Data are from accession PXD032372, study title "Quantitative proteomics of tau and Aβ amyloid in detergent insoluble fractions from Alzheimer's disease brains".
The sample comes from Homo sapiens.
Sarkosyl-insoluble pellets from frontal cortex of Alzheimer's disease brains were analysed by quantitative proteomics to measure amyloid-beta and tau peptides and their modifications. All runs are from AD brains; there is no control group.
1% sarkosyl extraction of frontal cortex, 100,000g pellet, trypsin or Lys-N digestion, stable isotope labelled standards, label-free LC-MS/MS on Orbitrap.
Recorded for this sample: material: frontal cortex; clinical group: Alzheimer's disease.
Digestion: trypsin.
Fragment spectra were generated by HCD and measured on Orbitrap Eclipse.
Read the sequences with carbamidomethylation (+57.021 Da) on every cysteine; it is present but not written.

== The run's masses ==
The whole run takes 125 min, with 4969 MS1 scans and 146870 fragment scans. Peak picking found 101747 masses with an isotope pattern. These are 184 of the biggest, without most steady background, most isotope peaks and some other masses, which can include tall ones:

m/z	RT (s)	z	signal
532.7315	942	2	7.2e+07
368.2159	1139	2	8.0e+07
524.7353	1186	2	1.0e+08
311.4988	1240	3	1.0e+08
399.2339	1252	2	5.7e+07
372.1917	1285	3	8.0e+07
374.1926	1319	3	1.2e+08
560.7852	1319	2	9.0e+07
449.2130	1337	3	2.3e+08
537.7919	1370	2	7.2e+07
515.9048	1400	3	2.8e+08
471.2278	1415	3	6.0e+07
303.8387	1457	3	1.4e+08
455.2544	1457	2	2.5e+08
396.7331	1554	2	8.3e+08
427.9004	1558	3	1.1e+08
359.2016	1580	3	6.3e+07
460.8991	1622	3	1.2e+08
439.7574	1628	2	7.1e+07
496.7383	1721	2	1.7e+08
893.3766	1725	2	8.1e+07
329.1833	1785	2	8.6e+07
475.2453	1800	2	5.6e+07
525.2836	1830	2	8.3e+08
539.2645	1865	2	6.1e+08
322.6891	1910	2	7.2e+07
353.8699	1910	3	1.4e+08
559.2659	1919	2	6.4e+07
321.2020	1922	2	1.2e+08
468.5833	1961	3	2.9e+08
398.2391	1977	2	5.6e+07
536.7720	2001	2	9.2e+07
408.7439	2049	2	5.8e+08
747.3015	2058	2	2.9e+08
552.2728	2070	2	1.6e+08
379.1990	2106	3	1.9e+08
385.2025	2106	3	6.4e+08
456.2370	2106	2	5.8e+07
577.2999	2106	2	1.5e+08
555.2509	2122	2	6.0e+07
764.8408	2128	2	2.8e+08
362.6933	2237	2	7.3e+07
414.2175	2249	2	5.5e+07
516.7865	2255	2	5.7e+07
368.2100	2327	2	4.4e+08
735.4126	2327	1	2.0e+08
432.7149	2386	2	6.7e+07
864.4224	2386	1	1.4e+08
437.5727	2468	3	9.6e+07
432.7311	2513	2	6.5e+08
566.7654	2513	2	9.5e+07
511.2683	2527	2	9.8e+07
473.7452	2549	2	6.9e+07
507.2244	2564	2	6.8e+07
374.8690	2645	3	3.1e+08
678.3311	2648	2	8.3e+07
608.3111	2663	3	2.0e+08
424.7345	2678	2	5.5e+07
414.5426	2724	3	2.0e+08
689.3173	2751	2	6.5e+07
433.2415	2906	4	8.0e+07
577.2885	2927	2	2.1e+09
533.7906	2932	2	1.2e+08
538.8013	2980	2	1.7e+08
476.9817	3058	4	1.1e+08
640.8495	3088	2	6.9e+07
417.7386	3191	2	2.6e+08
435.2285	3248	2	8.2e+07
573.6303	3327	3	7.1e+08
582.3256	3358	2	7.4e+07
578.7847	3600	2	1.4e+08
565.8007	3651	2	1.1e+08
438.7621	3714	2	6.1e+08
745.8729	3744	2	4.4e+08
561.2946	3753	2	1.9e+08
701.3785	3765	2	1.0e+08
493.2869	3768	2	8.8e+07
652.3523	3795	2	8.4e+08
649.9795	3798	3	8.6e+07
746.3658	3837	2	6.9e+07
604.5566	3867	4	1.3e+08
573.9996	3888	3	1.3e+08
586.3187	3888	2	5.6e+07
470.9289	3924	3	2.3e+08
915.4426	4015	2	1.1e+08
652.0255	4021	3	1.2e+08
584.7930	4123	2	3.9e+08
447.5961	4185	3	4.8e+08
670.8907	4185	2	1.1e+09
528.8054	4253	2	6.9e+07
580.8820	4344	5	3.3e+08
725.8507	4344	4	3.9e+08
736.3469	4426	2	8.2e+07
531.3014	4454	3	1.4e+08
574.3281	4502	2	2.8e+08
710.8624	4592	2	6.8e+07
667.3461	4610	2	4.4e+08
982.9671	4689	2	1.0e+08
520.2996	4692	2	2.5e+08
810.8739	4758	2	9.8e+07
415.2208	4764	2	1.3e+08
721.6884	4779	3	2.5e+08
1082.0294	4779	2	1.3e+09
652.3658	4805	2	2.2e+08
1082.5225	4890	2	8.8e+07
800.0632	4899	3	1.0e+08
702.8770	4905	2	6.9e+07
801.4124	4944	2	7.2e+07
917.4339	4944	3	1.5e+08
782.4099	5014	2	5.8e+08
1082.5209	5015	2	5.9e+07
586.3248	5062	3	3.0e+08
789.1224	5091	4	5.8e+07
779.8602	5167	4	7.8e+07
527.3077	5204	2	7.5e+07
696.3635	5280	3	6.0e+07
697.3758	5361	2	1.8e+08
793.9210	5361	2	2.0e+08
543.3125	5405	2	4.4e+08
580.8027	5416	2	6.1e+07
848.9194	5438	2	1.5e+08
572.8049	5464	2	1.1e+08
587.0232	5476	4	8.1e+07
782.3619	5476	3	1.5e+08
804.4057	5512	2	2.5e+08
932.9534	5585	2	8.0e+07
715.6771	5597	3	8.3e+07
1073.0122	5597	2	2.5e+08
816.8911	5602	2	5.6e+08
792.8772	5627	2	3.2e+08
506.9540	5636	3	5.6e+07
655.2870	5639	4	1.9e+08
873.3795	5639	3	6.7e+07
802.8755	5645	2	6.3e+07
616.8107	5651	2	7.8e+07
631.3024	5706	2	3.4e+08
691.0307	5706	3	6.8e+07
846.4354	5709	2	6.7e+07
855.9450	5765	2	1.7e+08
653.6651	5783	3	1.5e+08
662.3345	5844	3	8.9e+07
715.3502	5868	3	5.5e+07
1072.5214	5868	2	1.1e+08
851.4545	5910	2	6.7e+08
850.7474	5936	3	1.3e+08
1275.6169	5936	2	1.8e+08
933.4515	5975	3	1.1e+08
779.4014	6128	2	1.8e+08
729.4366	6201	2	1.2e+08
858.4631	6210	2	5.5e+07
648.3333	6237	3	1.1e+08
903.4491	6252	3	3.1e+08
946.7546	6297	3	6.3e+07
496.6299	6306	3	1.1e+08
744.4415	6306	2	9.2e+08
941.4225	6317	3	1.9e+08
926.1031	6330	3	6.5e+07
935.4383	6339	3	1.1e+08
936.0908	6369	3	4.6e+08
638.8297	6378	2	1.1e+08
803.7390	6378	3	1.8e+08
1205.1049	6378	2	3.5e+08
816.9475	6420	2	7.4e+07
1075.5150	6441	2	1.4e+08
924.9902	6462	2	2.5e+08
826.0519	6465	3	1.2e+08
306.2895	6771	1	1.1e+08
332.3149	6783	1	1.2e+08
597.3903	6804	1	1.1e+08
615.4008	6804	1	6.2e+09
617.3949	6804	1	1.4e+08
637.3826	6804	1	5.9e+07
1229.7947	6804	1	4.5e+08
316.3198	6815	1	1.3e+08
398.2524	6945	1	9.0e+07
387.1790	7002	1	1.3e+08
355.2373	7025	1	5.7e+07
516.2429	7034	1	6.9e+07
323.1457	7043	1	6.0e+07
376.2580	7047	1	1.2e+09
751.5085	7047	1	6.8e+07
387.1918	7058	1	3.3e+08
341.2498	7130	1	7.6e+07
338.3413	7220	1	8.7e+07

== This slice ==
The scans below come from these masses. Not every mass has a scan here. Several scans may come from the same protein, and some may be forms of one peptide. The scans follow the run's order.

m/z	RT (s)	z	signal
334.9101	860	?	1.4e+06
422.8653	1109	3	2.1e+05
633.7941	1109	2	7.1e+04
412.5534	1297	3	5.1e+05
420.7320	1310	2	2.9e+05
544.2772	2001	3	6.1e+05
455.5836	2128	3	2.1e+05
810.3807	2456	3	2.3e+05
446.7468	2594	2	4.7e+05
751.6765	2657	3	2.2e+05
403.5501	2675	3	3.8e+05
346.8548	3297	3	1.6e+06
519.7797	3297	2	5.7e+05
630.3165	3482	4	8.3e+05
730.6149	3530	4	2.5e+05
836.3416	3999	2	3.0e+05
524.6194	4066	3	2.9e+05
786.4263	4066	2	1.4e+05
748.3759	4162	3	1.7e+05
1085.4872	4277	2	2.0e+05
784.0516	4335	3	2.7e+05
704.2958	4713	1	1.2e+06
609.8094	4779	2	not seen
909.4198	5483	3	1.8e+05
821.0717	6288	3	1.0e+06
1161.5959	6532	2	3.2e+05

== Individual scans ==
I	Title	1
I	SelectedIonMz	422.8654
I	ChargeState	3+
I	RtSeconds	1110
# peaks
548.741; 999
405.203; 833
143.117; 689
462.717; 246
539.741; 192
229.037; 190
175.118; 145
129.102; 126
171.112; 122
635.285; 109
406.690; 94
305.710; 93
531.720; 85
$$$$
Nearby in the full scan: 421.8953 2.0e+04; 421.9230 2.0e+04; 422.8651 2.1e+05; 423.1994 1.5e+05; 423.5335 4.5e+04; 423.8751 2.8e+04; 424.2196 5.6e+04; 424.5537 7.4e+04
Hits: {"GLGDDHRPEDR": 0.90}
Matched peaks:
143.12	a2
171.11	b2
175.12	y1
405.20	y6(2+)
462.72	y7(2+)
539.74	y9-18(2+)
548.74	y9(2+)

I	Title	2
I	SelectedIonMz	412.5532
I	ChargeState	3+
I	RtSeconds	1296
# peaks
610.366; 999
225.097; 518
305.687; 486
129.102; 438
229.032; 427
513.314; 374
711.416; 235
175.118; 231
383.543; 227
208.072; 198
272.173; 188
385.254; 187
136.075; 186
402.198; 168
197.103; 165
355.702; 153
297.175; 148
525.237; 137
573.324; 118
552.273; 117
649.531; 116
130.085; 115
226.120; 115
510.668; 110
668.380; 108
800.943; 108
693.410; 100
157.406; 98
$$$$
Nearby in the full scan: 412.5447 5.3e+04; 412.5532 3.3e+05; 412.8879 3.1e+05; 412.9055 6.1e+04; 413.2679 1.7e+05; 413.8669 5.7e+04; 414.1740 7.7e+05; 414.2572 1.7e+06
Hits: {"SHDGKTPQLPR": 0.99}
Matched peaks:
175.12	y1
197.10	a2
225.10	b2
226.12	internal PQ
272.17	y2
297.18	y5-17(2+)
305.69	y5(2+)
383.54	y10(3+)
385.25	y3
402.20	internal DGKT
513.31	y4
525.24	b5
610.37	y5
693.41	y6-18
711.42	y6

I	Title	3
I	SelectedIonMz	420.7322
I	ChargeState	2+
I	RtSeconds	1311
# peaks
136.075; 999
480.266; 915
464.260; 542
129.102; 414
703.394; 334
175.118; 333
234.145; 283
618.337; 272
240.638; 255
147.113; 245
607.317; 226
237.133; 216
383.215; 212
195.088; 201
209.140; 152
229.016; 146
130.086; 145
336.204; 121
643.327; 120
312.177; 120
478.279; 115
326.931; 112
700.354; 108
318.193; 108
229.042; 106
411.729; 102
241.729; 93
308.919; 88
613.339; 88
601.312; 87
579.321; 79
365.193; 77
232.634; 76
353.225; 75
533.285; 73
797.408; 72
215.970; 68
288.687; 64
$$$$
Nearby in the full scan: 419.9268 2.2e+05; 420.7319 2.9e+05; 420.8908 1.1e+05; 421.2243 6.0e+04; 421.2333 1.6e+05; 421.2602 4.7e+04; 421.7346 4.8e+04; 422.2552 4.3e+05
Hits: {"HGIGLESK": 0.99}
Matched peaks:
129.10	y1-18
130.09	y1-17
147.11	y1
195.09	b2
234.15	y2
365.19	b4
411.73	precursor-18(2+)
478.28	b5
533.29	y5
579.32	a6
607.32	b6
703.39	y7
Apparently also in the isolation window: HVVQPGYPAHR (3+, m/z 420.89): y1 175.12, b2 237.13, y2 312.18, b3 336.20, y3 383.22, b4 464.26, y4 480.27, b6 618.34, y5 643.33, y6 700.35, y7 797.41

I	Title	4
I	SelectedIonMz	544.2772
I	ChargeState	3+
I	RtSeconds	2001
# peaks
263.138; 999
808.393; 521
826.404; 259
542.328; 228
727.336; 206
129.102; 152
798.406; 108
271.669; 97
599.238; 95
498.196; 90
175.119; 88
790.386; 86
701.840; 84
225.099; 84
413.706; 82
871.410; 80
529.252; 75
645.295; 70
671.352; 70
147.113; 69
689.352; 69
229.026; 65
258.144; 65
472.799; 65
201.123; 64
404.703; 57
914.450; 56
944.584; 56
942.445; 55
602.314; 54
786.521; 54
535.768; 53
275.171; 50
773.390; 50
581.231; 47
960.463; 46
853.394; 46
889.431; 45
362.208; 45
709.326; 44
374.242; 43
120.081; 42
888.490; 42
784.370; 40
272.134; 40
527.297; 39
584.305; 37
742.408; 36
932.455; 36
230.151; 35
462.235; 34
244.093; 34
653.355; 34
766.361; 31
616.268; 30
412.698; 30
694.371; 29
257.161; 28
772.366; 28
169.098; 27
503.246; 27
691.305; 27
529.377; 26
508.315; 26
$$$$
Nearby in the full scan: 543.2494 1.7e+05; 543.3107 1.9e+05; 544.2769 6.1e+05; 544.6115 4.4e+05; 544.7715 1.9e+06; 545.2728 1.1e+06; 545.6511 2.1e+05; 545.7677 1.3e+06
Hits: {"ENFRPASSAEPAVQK": 0.99}
Matched peaks:
120.08	imm F
129.10	y1-18
147.11	y1
244.09	b2
257.16	y2-18
258.14	y2-17
271.67	y5(2+)
275.17	y2
374.24	y3
529.25	b4-18
542.33	y5
653.36	y6-18
694.37	y13(2+)
742.41	y7
784.37	b7-18
871.41	b8-18
889.43	b8
932.46	a9
942.45	b9-18
960.46	b9

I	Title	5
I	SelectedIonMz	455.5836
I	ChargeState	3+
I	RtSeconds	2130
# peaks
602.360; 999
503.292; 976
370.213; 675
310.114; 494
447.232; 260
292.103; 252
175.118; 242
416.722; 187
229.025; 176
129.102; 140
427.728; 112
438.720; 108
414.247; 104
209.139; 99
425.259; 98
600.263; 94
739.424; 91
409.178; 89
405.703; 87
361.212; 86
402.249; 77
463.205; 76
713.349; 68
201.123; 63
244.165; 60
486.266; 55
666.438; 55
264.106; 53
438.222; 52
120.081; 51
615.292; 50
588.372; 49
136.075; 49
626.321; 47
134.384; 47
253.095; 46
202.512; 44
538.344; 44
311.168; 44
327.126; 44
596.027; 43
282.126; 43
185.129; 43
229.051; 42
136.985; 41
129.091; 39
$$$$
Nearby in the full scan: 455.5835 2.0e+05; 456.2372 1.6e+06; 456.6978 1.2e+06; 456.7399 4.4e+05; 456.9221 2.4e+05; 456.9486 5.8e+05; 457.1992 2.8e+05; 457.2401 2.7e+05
Hits: {"RGSLPDNSILHR": 0.99}
Matched peaks:
175.12	y1
361.21	y6-18(2+)
370.21	y6(2+)
414.25	b4
425.26	y3
427.73	y7(2+)
538.34	y4
626.32	b6
739.42	y6

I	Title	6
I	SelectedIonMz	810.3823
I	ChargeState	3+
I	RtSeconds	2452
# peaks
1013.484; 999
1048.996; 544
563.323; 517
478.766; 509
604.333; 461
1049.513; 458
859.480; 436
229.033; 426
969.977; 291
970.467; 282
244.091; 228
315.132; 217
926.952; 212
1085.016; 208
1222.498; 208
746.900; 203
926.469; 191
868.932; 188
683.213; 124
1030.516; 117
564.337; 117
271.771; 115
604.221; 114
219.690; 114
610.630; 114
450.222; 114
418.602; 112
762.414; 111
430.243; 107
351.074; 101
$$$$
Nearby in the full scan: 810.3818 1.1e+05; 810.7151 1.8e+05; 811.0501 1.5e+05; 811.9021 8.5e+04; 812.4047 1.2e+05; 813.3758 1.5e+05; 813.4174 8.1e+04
Hits: {"SSSAASSDDEREPPGPPGAAPPPPR": 0.90}
Matched peaks:
244.09	b3-18
315.13	b4-18
430.24	y9(2+)
478.77	y10(2+)
563.32	y5
604.33	y13(2+)
746.90	y15(2+)
762.41	y8
859.48	y9
868.93	y17(2+)
926.47	y18(2+)
969.98	y19(2+)
1013.48	y20(2+)
1049.00	y21(2+)
1222.50	b12

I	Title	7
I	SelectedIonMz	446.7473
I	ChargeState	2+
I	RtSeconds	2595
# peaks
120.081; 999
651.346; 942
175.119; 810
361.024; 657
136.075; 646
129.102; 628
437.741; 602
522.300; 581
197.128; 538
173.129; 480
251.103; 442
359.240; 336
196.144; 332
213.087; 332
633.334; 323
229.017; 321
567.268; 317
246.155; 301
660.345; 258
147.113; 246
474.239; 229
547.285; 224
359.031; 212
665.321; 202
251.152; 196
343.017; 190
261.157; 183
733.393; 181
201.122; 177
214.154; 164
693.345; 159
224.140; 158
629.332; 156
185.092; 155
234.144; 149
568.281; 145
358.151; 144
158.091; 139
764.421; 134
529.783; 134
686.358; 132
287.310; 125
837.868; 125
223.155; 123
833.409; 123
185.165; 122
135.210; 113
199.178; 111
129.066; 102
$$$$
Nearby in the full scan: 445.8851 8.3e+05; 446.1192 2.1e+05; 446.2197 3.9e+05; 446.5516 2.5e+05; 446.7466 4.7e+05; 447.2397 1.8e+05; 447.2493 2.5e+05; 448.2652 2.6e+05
Hits: {"QLEYLAR": 0.99}
Matched peaks:
136.08	imm Y
158.09	y1-17
175.12	y1
214.15	a2
224.14	b2-18
246.16	y2
359.24	y3
437.74	precursor-18(2+)
522.30	y4
629.33	b5-18
633.33	y5-18
651.35	y5
764.42	y6

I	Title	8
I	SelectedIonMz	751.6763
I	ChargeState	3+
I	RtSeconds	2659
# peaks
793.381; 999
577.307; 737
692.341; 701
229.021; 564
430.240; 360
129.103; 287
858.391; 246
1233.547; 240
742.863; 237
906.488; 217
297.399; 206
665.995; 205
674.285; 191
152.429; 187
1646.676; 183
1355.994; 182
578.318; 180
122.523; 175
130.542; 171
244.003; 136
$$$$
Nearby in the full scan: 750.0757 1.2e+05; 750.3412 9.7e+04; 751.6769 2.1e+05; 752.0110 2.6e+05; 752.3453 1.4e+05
Hits: {"KTNQQEESCQNLTDFPSAR": 0.90}
Matched peaks:
430.24	y4
577.31	y5
674.29	b11(2+)
692.34	y6
793.38	y7
858.39	b7

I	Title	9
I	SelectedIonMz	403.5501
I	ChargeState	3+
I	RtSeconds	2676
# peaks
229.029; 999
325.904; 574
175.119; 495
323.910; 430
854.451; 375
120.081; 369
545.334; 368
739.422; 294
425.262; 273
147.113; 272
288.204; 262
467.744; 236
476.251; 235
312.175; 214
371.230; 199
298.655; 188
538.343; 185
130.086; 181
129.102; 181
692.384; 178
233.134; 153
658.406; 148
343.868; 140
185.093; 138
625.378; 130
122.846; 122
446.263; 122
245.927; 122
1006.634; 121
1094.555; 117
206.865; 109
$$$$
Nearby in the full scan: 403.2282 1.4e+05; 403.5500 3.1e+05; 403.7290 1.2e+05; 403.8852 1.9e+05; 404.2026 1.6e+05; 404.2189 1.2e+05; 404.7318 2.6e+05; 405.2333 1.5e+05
Relative to scan 5, this peptide measures about 156.10 Da lighter. Shared peaks include scan 5's y1, y3, y4 and y6.
Hits: {"GSLPDNSILHR": 0.99}
Matched peaks:
175.12	y1
312.18	y2
425.26	y3
467.74	y8-17(2+)
476.25	y8(2+)
538.34	y4
625.38	y5
739.42	y6
854.45	y7

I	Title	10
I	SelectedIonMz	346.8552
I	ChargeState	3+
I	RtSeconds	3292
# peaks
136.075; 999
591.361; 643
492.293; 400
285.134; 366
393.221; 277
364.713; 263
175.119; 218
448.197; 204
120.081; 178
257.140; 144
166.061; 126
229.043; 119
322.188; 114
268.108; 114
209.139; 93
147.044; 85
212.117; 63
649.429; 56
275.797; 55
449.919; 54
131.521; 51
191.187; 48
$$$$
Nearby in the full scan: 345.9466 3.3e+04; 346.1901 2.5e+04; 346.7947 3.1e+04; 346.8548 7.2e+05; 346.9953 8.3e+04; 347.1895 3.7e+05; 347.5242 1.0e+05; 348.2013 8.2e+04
Hits: {"YFHVVAFR": 0.99}
Matched peaks:
120.08	imm F
136.08	imm Y
175.12	y1
257.14	internal FH-28
285.13	internal FH
322.19	y2
364.71	y6(2+)
393.22	y3
448.20	b3
492.29	y4
591.36	y5

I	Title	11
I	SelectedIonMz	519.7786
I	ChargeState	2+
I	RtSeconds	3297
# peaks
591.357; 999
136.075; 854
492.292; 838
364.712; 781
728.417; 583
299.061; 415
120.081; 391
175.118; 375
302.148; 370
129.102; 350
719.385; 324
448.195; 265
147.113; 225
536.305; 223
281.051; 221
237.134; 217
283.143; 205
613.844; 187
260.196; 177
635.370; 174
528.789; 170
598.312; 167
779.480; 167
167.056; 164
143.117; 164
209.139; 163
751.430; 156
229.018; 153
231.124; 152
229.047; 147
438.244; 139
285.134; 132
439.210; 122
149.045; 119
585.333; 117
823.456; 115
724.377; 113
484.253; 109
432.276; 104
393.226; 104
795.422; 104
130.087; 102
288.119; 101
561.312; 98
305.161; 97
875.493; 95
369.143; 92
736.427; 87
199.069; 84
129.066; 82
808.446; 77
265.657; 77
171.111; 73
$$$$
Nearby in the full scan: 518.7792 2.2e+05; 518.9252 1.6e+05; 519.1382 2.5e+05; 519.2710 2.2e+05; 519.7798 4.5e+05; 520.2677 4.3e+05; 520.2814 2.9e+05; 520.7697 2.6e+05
The same neutral mass as scan 10, at another charge and at about the same time. Shared peaks include that scan's b3, y1, y3, y4, y5 and y6(2+).
Hits: {"YFHVVAFR": 0.99}
Matched peaks:
120.08	imm F
136.08	imm Y
143.12	internal VA-28
171.11	internal VA
175.12	y1
209.14	internal HV-28
237.13	internal HV
283.14	a2
285.13	internal FH
305.16	y2-17
364.71	y6(2+)
393.23	y3
438.24	y7(2+)
448.20	b3
492.29	y4
591.36	y5
728.42	y6
875.49	y7

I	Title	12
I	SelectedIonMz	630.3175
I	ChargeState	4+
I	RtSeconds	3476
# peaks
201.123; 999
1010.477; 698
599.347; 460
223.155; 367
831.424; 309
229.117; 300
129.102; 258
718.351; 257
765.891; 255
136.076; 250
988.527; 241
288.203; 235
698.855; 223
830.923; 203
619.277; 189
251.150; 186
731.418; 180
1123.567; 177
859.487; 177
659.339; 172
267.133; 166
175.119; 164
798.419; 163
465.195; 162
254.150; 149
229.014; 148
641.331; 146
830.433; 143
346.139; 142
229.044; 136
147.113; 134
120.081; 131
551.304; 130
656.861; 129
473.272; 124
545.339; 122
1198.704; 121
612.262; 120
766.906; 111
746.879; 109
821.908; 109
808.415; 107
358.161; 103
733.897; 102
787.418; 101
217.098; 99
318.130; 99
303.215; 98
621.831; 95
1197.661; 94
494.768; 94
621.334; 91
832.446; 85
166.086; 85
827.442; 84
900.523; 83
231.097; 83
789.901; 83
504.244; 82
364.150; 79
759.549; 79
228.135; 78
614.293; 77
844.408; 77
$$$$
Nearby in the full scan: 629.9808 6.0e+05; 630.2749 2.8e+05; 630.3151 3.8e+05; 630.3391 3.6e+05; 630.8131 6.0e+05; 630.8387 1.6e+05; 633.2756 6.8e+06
Hits: {"KTATQTGHTLLEDYQIVDNSQR": 0.90}
Matched peaks:
136.08	imm Y
175.12	y1
504.24	y4
619.28	y5
641.33	b12(2+)
698.86	b13(2+)
718.35	y6
831.42	y7
844.41	b15(2+)

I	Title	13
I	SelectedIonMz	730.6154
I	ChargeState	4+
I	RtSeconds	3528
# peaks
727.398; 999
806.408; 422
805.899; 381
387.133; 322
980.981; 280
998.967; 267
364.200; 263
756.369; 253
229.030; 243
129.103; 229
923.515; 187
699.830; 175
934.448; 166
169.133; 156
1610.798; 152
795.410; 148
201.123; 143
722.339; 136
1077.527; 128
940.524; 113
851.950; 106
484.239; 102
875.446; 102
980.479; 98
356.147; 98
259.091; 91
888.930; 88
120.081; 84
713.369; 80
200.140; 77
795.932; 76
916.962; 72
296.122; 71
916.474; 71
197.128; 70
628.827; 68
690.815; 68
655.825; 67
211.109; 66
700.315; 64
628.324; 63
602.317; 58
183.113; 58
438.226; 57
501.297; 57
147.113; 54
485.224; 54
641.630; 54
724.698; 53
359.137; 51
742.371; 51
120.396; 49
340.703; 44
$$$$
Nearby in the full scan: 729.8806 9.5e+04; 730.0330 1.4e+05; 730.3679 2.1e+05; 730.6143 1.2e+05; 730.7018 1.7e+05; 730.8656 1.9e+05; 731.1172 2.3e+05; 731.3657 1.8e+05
Hits: {"AKDTSSEEVNLSHIVPCEPVPEEKPK": 0.90}
Matched peaks:
129.10	y1-18
147.11	y1
169.13	internal VP-28
183.11	b2-17
197.13	internal VP
200.14	b2
201.12	internal LS
259.09	internal EE
356.15	internal PEE
364.20	y6(2+)
387.13	internal PCE
484.24	internal PEEK
501.30	y4
690.82	b13-18(2+)
699.83	b13(2+)
727.40	y6
756.37	b14(2+)
805.90	b15(2+)
806.41	y21(3+)
923.52	y8
934.45	b17(2+)
998.97	b18(2+)
1610.80	b15

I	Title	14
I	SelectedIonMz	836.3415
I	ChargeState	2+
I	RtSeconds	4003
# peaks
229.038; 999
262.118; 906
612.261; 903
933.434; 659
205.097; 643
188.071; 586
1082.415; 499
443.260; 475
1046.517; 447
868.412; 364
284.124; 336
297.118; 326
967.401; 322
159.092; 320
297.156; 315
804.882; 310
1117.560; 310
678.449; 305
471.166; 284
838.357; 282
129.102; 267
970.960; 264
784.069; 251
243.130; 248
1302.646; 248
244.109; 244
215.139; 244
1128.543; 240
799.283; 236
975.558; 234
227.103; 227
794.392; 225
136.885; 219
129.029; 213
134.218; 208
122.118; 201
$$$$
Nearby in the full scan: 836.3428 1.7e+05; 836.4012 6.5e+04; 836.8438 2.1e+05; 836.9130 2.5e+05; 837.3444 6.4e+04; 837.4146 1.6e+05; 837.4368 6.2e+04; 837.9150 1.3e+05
Hits: {"APDAQEPEEDEAGAGW": 0.90}
Matched peaks:
159.09	imm W
205.10	y1
244.11	y2-18
262.12	y2
284.12	b3
612.26	b6
838.36	b8
967.40	b9

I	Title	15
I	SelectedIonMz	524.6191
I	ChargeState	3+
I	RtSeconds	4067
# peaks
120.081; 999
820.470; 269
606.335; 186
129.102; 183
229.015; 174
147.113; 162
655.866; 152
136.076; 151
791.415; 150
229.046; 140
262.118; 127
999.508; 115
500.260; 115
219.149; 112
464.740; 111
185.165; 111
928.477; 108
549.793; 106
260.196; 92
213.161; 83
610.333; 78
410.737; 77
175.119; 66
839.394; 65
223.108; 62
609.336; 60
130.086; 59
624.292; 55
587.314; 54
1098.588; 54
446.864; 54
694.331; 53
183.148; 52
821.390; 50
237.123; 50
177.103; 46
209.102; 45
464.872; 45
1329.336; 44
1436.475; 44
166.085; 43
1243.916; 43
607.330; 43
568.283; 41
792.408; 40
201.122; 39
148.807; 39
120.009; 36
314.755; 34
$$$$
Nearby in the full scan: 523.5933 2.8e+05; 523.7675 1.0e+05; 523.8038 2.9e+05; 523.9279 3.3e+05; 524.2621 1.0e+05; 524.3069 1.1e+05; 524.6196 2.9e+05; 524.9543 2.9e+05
Hits: {"GGFVLVAHSDSEILK": 0.99}
Matched peaks:
120.08	imm F
129.10	y1-18
130.09	y1-17
147.11	y1
185.17	internal VL-28
209.10	internal AH
213.16	internal VL
260.20	y2
262.12	b3
464.74	y8(2+)
500.26	y9(2+)
549.79	y10(2+)
606.34	y11(2+)
655.87	y12(2+)
791.42	y7
928.48	y8
999.51	y9
1098.59	y10

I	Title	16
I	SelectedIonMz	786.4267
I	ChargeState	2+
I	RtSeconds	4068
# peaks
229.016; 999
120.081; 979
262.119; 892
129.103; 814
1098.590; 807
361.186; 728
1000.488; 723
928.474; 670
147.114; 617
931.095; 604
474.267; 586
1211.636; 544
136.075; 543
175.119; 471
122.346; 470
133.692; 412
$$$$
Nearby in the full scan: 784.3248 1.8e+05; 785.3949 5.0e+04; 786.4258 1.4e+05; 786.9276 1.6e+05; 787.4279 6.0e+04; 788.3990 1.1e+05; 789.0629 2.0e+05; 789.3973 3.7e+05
Same neutral mass as scan 15, at another charge and at about the same time. Recurring here: scan 15's b3, y1, y8 and y10.
Hits: {"GGFVLVAHSDSEILK": 0.90}
Matched peaks:
120.08	imm F
129.10	y1-18
147.11	y1
262.12	b3
361.19	b4
474.27	b5
928.47	y8
1098.59	y10

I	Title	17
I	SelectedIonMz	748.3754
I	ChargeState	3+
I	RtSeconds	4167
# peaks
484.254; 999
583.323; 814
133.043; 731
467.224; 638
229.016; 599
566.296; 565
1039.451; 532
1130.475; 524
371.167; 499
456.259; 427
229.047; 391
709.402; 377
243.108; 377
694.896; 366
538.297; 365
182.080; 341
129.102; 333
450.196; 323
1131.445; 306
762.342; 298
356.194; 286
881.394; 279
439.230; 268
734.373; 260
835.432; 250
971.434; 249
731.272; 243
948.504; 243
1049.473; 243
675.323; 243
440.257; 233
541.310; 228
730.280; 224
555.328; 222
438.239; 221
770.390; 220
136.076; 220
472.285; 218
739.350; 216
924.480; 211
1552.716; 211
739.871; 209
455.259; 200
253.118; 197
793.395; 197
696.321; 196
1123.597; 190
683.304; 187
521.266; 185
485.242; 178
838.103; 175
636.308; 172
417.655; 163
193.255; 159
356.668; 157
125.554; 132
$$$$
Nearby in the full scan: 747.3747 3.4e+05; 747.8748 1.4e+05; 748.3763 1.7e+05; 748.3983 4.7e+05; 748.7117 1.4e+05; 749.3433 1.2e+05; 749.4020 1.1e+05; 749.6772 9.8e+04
Hits: {"KSDCTGLPLSM(+15.99)LTNPATPPAR": 0.90}
Matched peaks:
133.04	imm C(cam)
440.26	y4
521.27	b10-18(2+)
541.31	y5
709.40	y7
762.34	b7
924.48	y9

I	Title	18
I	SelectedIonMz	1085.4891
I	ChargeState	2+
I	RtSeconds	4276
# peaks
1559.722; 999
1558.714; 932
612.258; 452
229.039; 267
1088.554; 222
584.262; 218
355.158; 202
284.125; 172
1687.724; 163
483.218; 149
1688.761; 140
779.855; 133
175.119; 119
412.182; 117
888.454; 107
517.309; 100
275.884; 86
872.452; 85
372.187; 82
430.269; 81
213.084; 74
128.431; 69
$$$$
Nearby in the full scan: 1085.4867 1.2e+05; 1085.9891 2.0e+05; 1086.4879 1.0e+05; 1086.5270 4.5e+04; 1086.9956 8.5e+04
Hits: {"APDAQEPEEDEAGAGWSAALR": 0.90}
Matched peaks:
175.12	y1
213.08	internal PD
284.13	b3
355.16	b4
412.18	internal PDAQ
430.27	y4
483.22	b5
517.31	y5
584.26	a6
612.26	b6
779.86	y15(2+)
888.45	y9
1088.55	y11
1558.71	y15
1559.72	y15 13C
1687.72	y16

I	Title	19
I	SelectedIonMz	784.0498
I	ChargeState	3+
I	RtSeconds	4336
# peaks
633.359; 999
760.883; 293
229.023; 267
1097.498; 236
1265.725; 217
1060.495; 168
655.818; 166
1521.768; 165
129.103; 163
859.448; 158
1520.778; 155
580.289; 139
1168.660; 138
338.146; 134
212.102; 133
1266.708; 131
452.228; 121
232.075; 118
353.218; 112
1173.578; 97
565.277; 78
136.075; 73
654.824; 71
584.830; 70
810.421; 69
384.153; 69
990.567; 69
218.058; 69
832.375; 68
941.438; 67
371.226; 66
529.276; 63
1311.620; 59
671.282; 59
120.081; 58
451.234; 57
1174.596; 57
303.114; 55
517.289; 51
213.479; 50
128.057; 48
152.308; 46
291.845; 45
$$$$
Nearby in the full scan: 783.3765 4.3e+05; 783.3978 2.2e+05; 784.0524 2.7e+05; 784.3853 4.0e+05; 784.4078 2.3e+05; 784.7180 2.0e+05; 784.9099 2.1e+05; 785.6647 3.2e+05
Hits: {"GCQSNALVPIHIEVTSDEQPR": 0.90}
Matched peaks:
218.06	b2
529.28	y4
580.29	b11-18(2+)
655.82	y11(2+)
760.88	y13(2+)
810.42	b15(2+)
832.38	y7
1060.50	y9
1173.58	y10
1520.78	y13
1521.77	y13 13C

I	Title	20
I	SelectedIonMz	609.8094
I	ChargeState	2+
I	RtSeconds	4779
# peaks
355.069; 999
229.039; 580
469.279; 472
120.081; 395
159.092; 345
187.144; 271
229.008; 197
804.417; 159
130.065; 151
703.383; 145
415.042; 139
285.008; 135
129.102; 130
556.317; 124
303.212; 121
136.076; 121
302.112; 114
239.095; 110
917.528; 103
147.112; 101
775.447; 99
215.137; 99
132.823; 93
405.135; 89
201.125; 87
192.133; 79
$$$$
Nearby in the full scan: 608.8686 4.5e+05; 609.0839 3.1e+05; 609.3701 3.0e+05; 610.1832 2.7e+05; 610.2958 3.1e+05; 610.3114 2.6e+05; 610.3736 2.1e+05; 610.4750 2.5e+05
Hits: {"WDLTFSPPQK": 0.99}
Matched peaks:
120.08	imm F
129.10	y1-18
147.11	y1
159.09	imm W
302.11	b2
469.28	y4
556.32	y5
703.38	y6
804.42	y7

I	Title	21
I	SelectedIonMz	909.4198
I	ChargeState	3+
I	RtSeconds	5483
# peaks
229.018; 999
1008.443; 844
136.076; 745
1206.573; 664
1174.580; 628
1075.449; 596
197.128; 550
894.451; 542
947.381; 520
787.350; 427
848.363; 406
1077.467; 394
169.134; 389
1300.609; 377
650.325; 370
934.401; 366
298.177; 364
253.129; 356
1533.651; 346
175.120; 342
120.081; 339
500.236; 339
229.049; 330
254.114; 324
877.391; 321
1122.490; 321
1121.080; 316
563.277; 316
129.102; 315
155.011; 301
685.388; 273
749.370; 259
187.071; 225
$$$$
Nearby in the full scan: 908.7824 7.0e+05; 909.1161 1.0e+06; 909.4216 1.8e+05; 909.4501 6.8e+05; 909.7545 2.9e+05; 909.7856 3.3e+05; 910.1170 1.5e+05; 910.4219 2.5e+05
Hits: {"VPSSLDIFTAYNETLQCSHECVR": 0.90}
Matched peaks:
120.08	imm F
136.08	imm Y
169.13	a2
175.12	y1
197.13	b2
500.24	internal PSSLD
787.35	y6
848.36	y13(2+)
934.40	y15(2+)
947.38	y7

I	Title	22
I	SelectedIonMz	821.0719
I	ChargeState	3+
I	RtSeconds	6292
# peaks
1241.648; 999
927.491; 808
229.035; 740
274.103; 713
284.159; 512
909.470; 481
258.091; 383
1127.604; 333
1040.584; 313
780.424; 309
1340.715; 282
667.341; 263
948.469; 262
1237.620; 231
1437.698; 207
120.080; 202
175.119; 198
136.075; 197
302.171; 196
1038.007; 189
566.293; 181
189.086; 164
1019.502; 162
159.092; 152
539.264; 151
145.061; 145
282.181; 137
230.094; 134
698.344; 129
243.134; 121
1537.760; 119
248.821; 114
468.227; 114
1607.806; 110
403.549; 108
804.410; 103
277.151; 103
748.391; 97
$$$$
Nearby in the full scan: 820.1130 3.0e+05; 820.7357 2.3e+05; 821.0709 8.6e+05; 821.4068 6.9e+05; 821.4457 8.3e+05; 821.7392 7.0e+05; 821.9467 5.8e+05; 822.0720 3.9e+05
Hits: {"SGEIPCPLAVEAFAAHLSYICR": 0.90}
Matched peaks:
120.08	imm F
136.08	imm Y
145.06	b2
175.12	y1
274.10	b3
282.18	internal PLA
468.23	internal IPCP
539.26	internal PCPLA
804.41	y14(2+)
909.47	y16(2+)
948.47	y7
1019.50	y8
1038.01	y18(2+)
1237.62	y10
1437.70	y12
1607.81	y14

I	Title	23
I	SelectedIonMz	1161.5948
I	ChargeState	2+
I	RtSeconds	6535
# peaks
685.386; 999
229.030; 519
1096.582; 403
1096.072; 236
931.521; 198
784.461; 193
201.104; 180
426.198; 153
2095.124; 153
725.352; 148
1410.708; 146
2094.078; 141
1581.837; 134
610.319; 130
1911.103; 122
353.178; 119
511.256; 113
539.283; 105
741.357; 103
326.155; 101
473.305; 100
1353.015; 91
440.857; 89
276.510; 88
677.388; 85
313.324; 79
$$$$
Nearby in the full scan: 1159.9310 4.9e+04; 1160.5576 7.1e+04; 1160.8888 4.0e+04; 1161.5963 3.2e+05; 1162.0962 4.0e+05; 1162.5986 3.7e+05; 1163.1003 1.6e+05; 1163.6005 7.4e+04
Hits: {"MPPSASAVDFFQLFVPDNVLK": 0.90}
Matched peaks:
201.10	a2
326.16	b3
353.18	internal PPSA
426.20	internal VPDN
473.31	y4
539.28	internal PDNVL
685.39	y6
741.36	b8
784.46	y7
931.52	y8
1096.07	y20(2+)
1096.58	y20(2+) 13C
1581.84	y13
2094.08	y19

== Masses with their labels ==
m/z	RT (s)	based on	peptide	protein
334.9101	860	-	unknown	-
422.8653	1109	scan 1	GLGDDHRPEDR	JPH3
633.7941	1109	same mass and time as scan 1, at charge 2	GLGDDHRPEDR	JPH3
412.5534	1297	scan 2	SHDGKTPQLPR	MYEF2
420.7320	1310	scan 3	HGIGLESK	JPH3
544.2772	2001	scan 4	ENFRPASSAEPAVQK	JPH3
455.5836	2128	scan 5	RGSLPDNSILHR	SORBS2
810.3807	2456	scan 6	SSSAASSDDEREPPGPPGAAPPPPR	PGBD5
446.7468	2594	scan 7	QLEYLAR	STAU2
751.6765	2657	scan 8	KTNQQEESCQNLTDFPSAR	AJAP1
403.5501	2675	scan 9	GSLPDNSILHR	SORBS2
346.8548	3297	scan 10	YFHVVAFR	PGBD5
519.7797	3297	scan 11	YFHVVAFR	PGBD5
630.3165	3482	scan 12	KTATQTGHTLLEDYQIVDNSQR	SPART
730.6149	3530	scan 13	AKDTSSEEVNLSHIVPCEPVPEEKPK	SPART
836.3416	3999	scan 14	APDAQEPEEDEAGAGW	PGBD5
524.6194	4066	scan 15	GGFVLVAHSDSEILK	JPH3
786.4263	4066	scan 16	GGFVLVAHSDSEILK	JPH3
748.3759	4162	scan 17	KSDCTGLPLSM(+15.99)LTNPATPPAR	PGBD5
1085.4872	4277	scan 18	APDAQEPEEDEAGAGWSAALR	PGBD5
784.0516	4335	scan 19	GCQSNALVPIHIEVTSDEQPR	SORBS2
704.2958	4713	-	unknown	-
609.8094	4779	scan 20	WDLTFSPPQK	JPH3
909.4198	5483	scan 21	VPSSLDIFTAYNETLQCSHECVR	AJAP1
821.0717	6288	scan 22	SGEIPCPLAVEAFAAHLSYICR	PGBD5
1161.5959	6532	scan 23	MPPSASAVDFFQLFVPDNVLK	PGBD5

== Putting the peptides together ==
- Scans 1, 3, 4, 15, 16 and 20: 5 peptides of Junctophilin-3 (JPH3, Q8WXH2). These scans cover residues 71-78, 194-208, 638-648, 663-677 and 693-702 of its 748 residues.
- Scans 5, 9 and 19: 3 peptides of Sorbin and SH3 domain-containing protein 2 (SORBS2, O94875). These scans cover residues 570-590 and 748-759 of its 1100 residues.
- Scans 6, 10, 11, 14, 17, 18, 22 and 23: 7 peptides of PiggyBac transposable element-derived protein 5 (PGBD5, Q8N414). These scans cover residues 54-99, 116-136, 214-221, 370-390 and 432-453 of its 524 residues.
- Scans 8 and 21: 2 peptides of Adherens junction-associated protein 1 (AJAP1, Q9UKB5). These scans cover residues 321-362 of its 411 residues.
- Scans 12 and 13: 2 peptides of Spartin (SPART, Q8N0X7). These scans cover residues 389-414 and 615-636 of its 666 residues.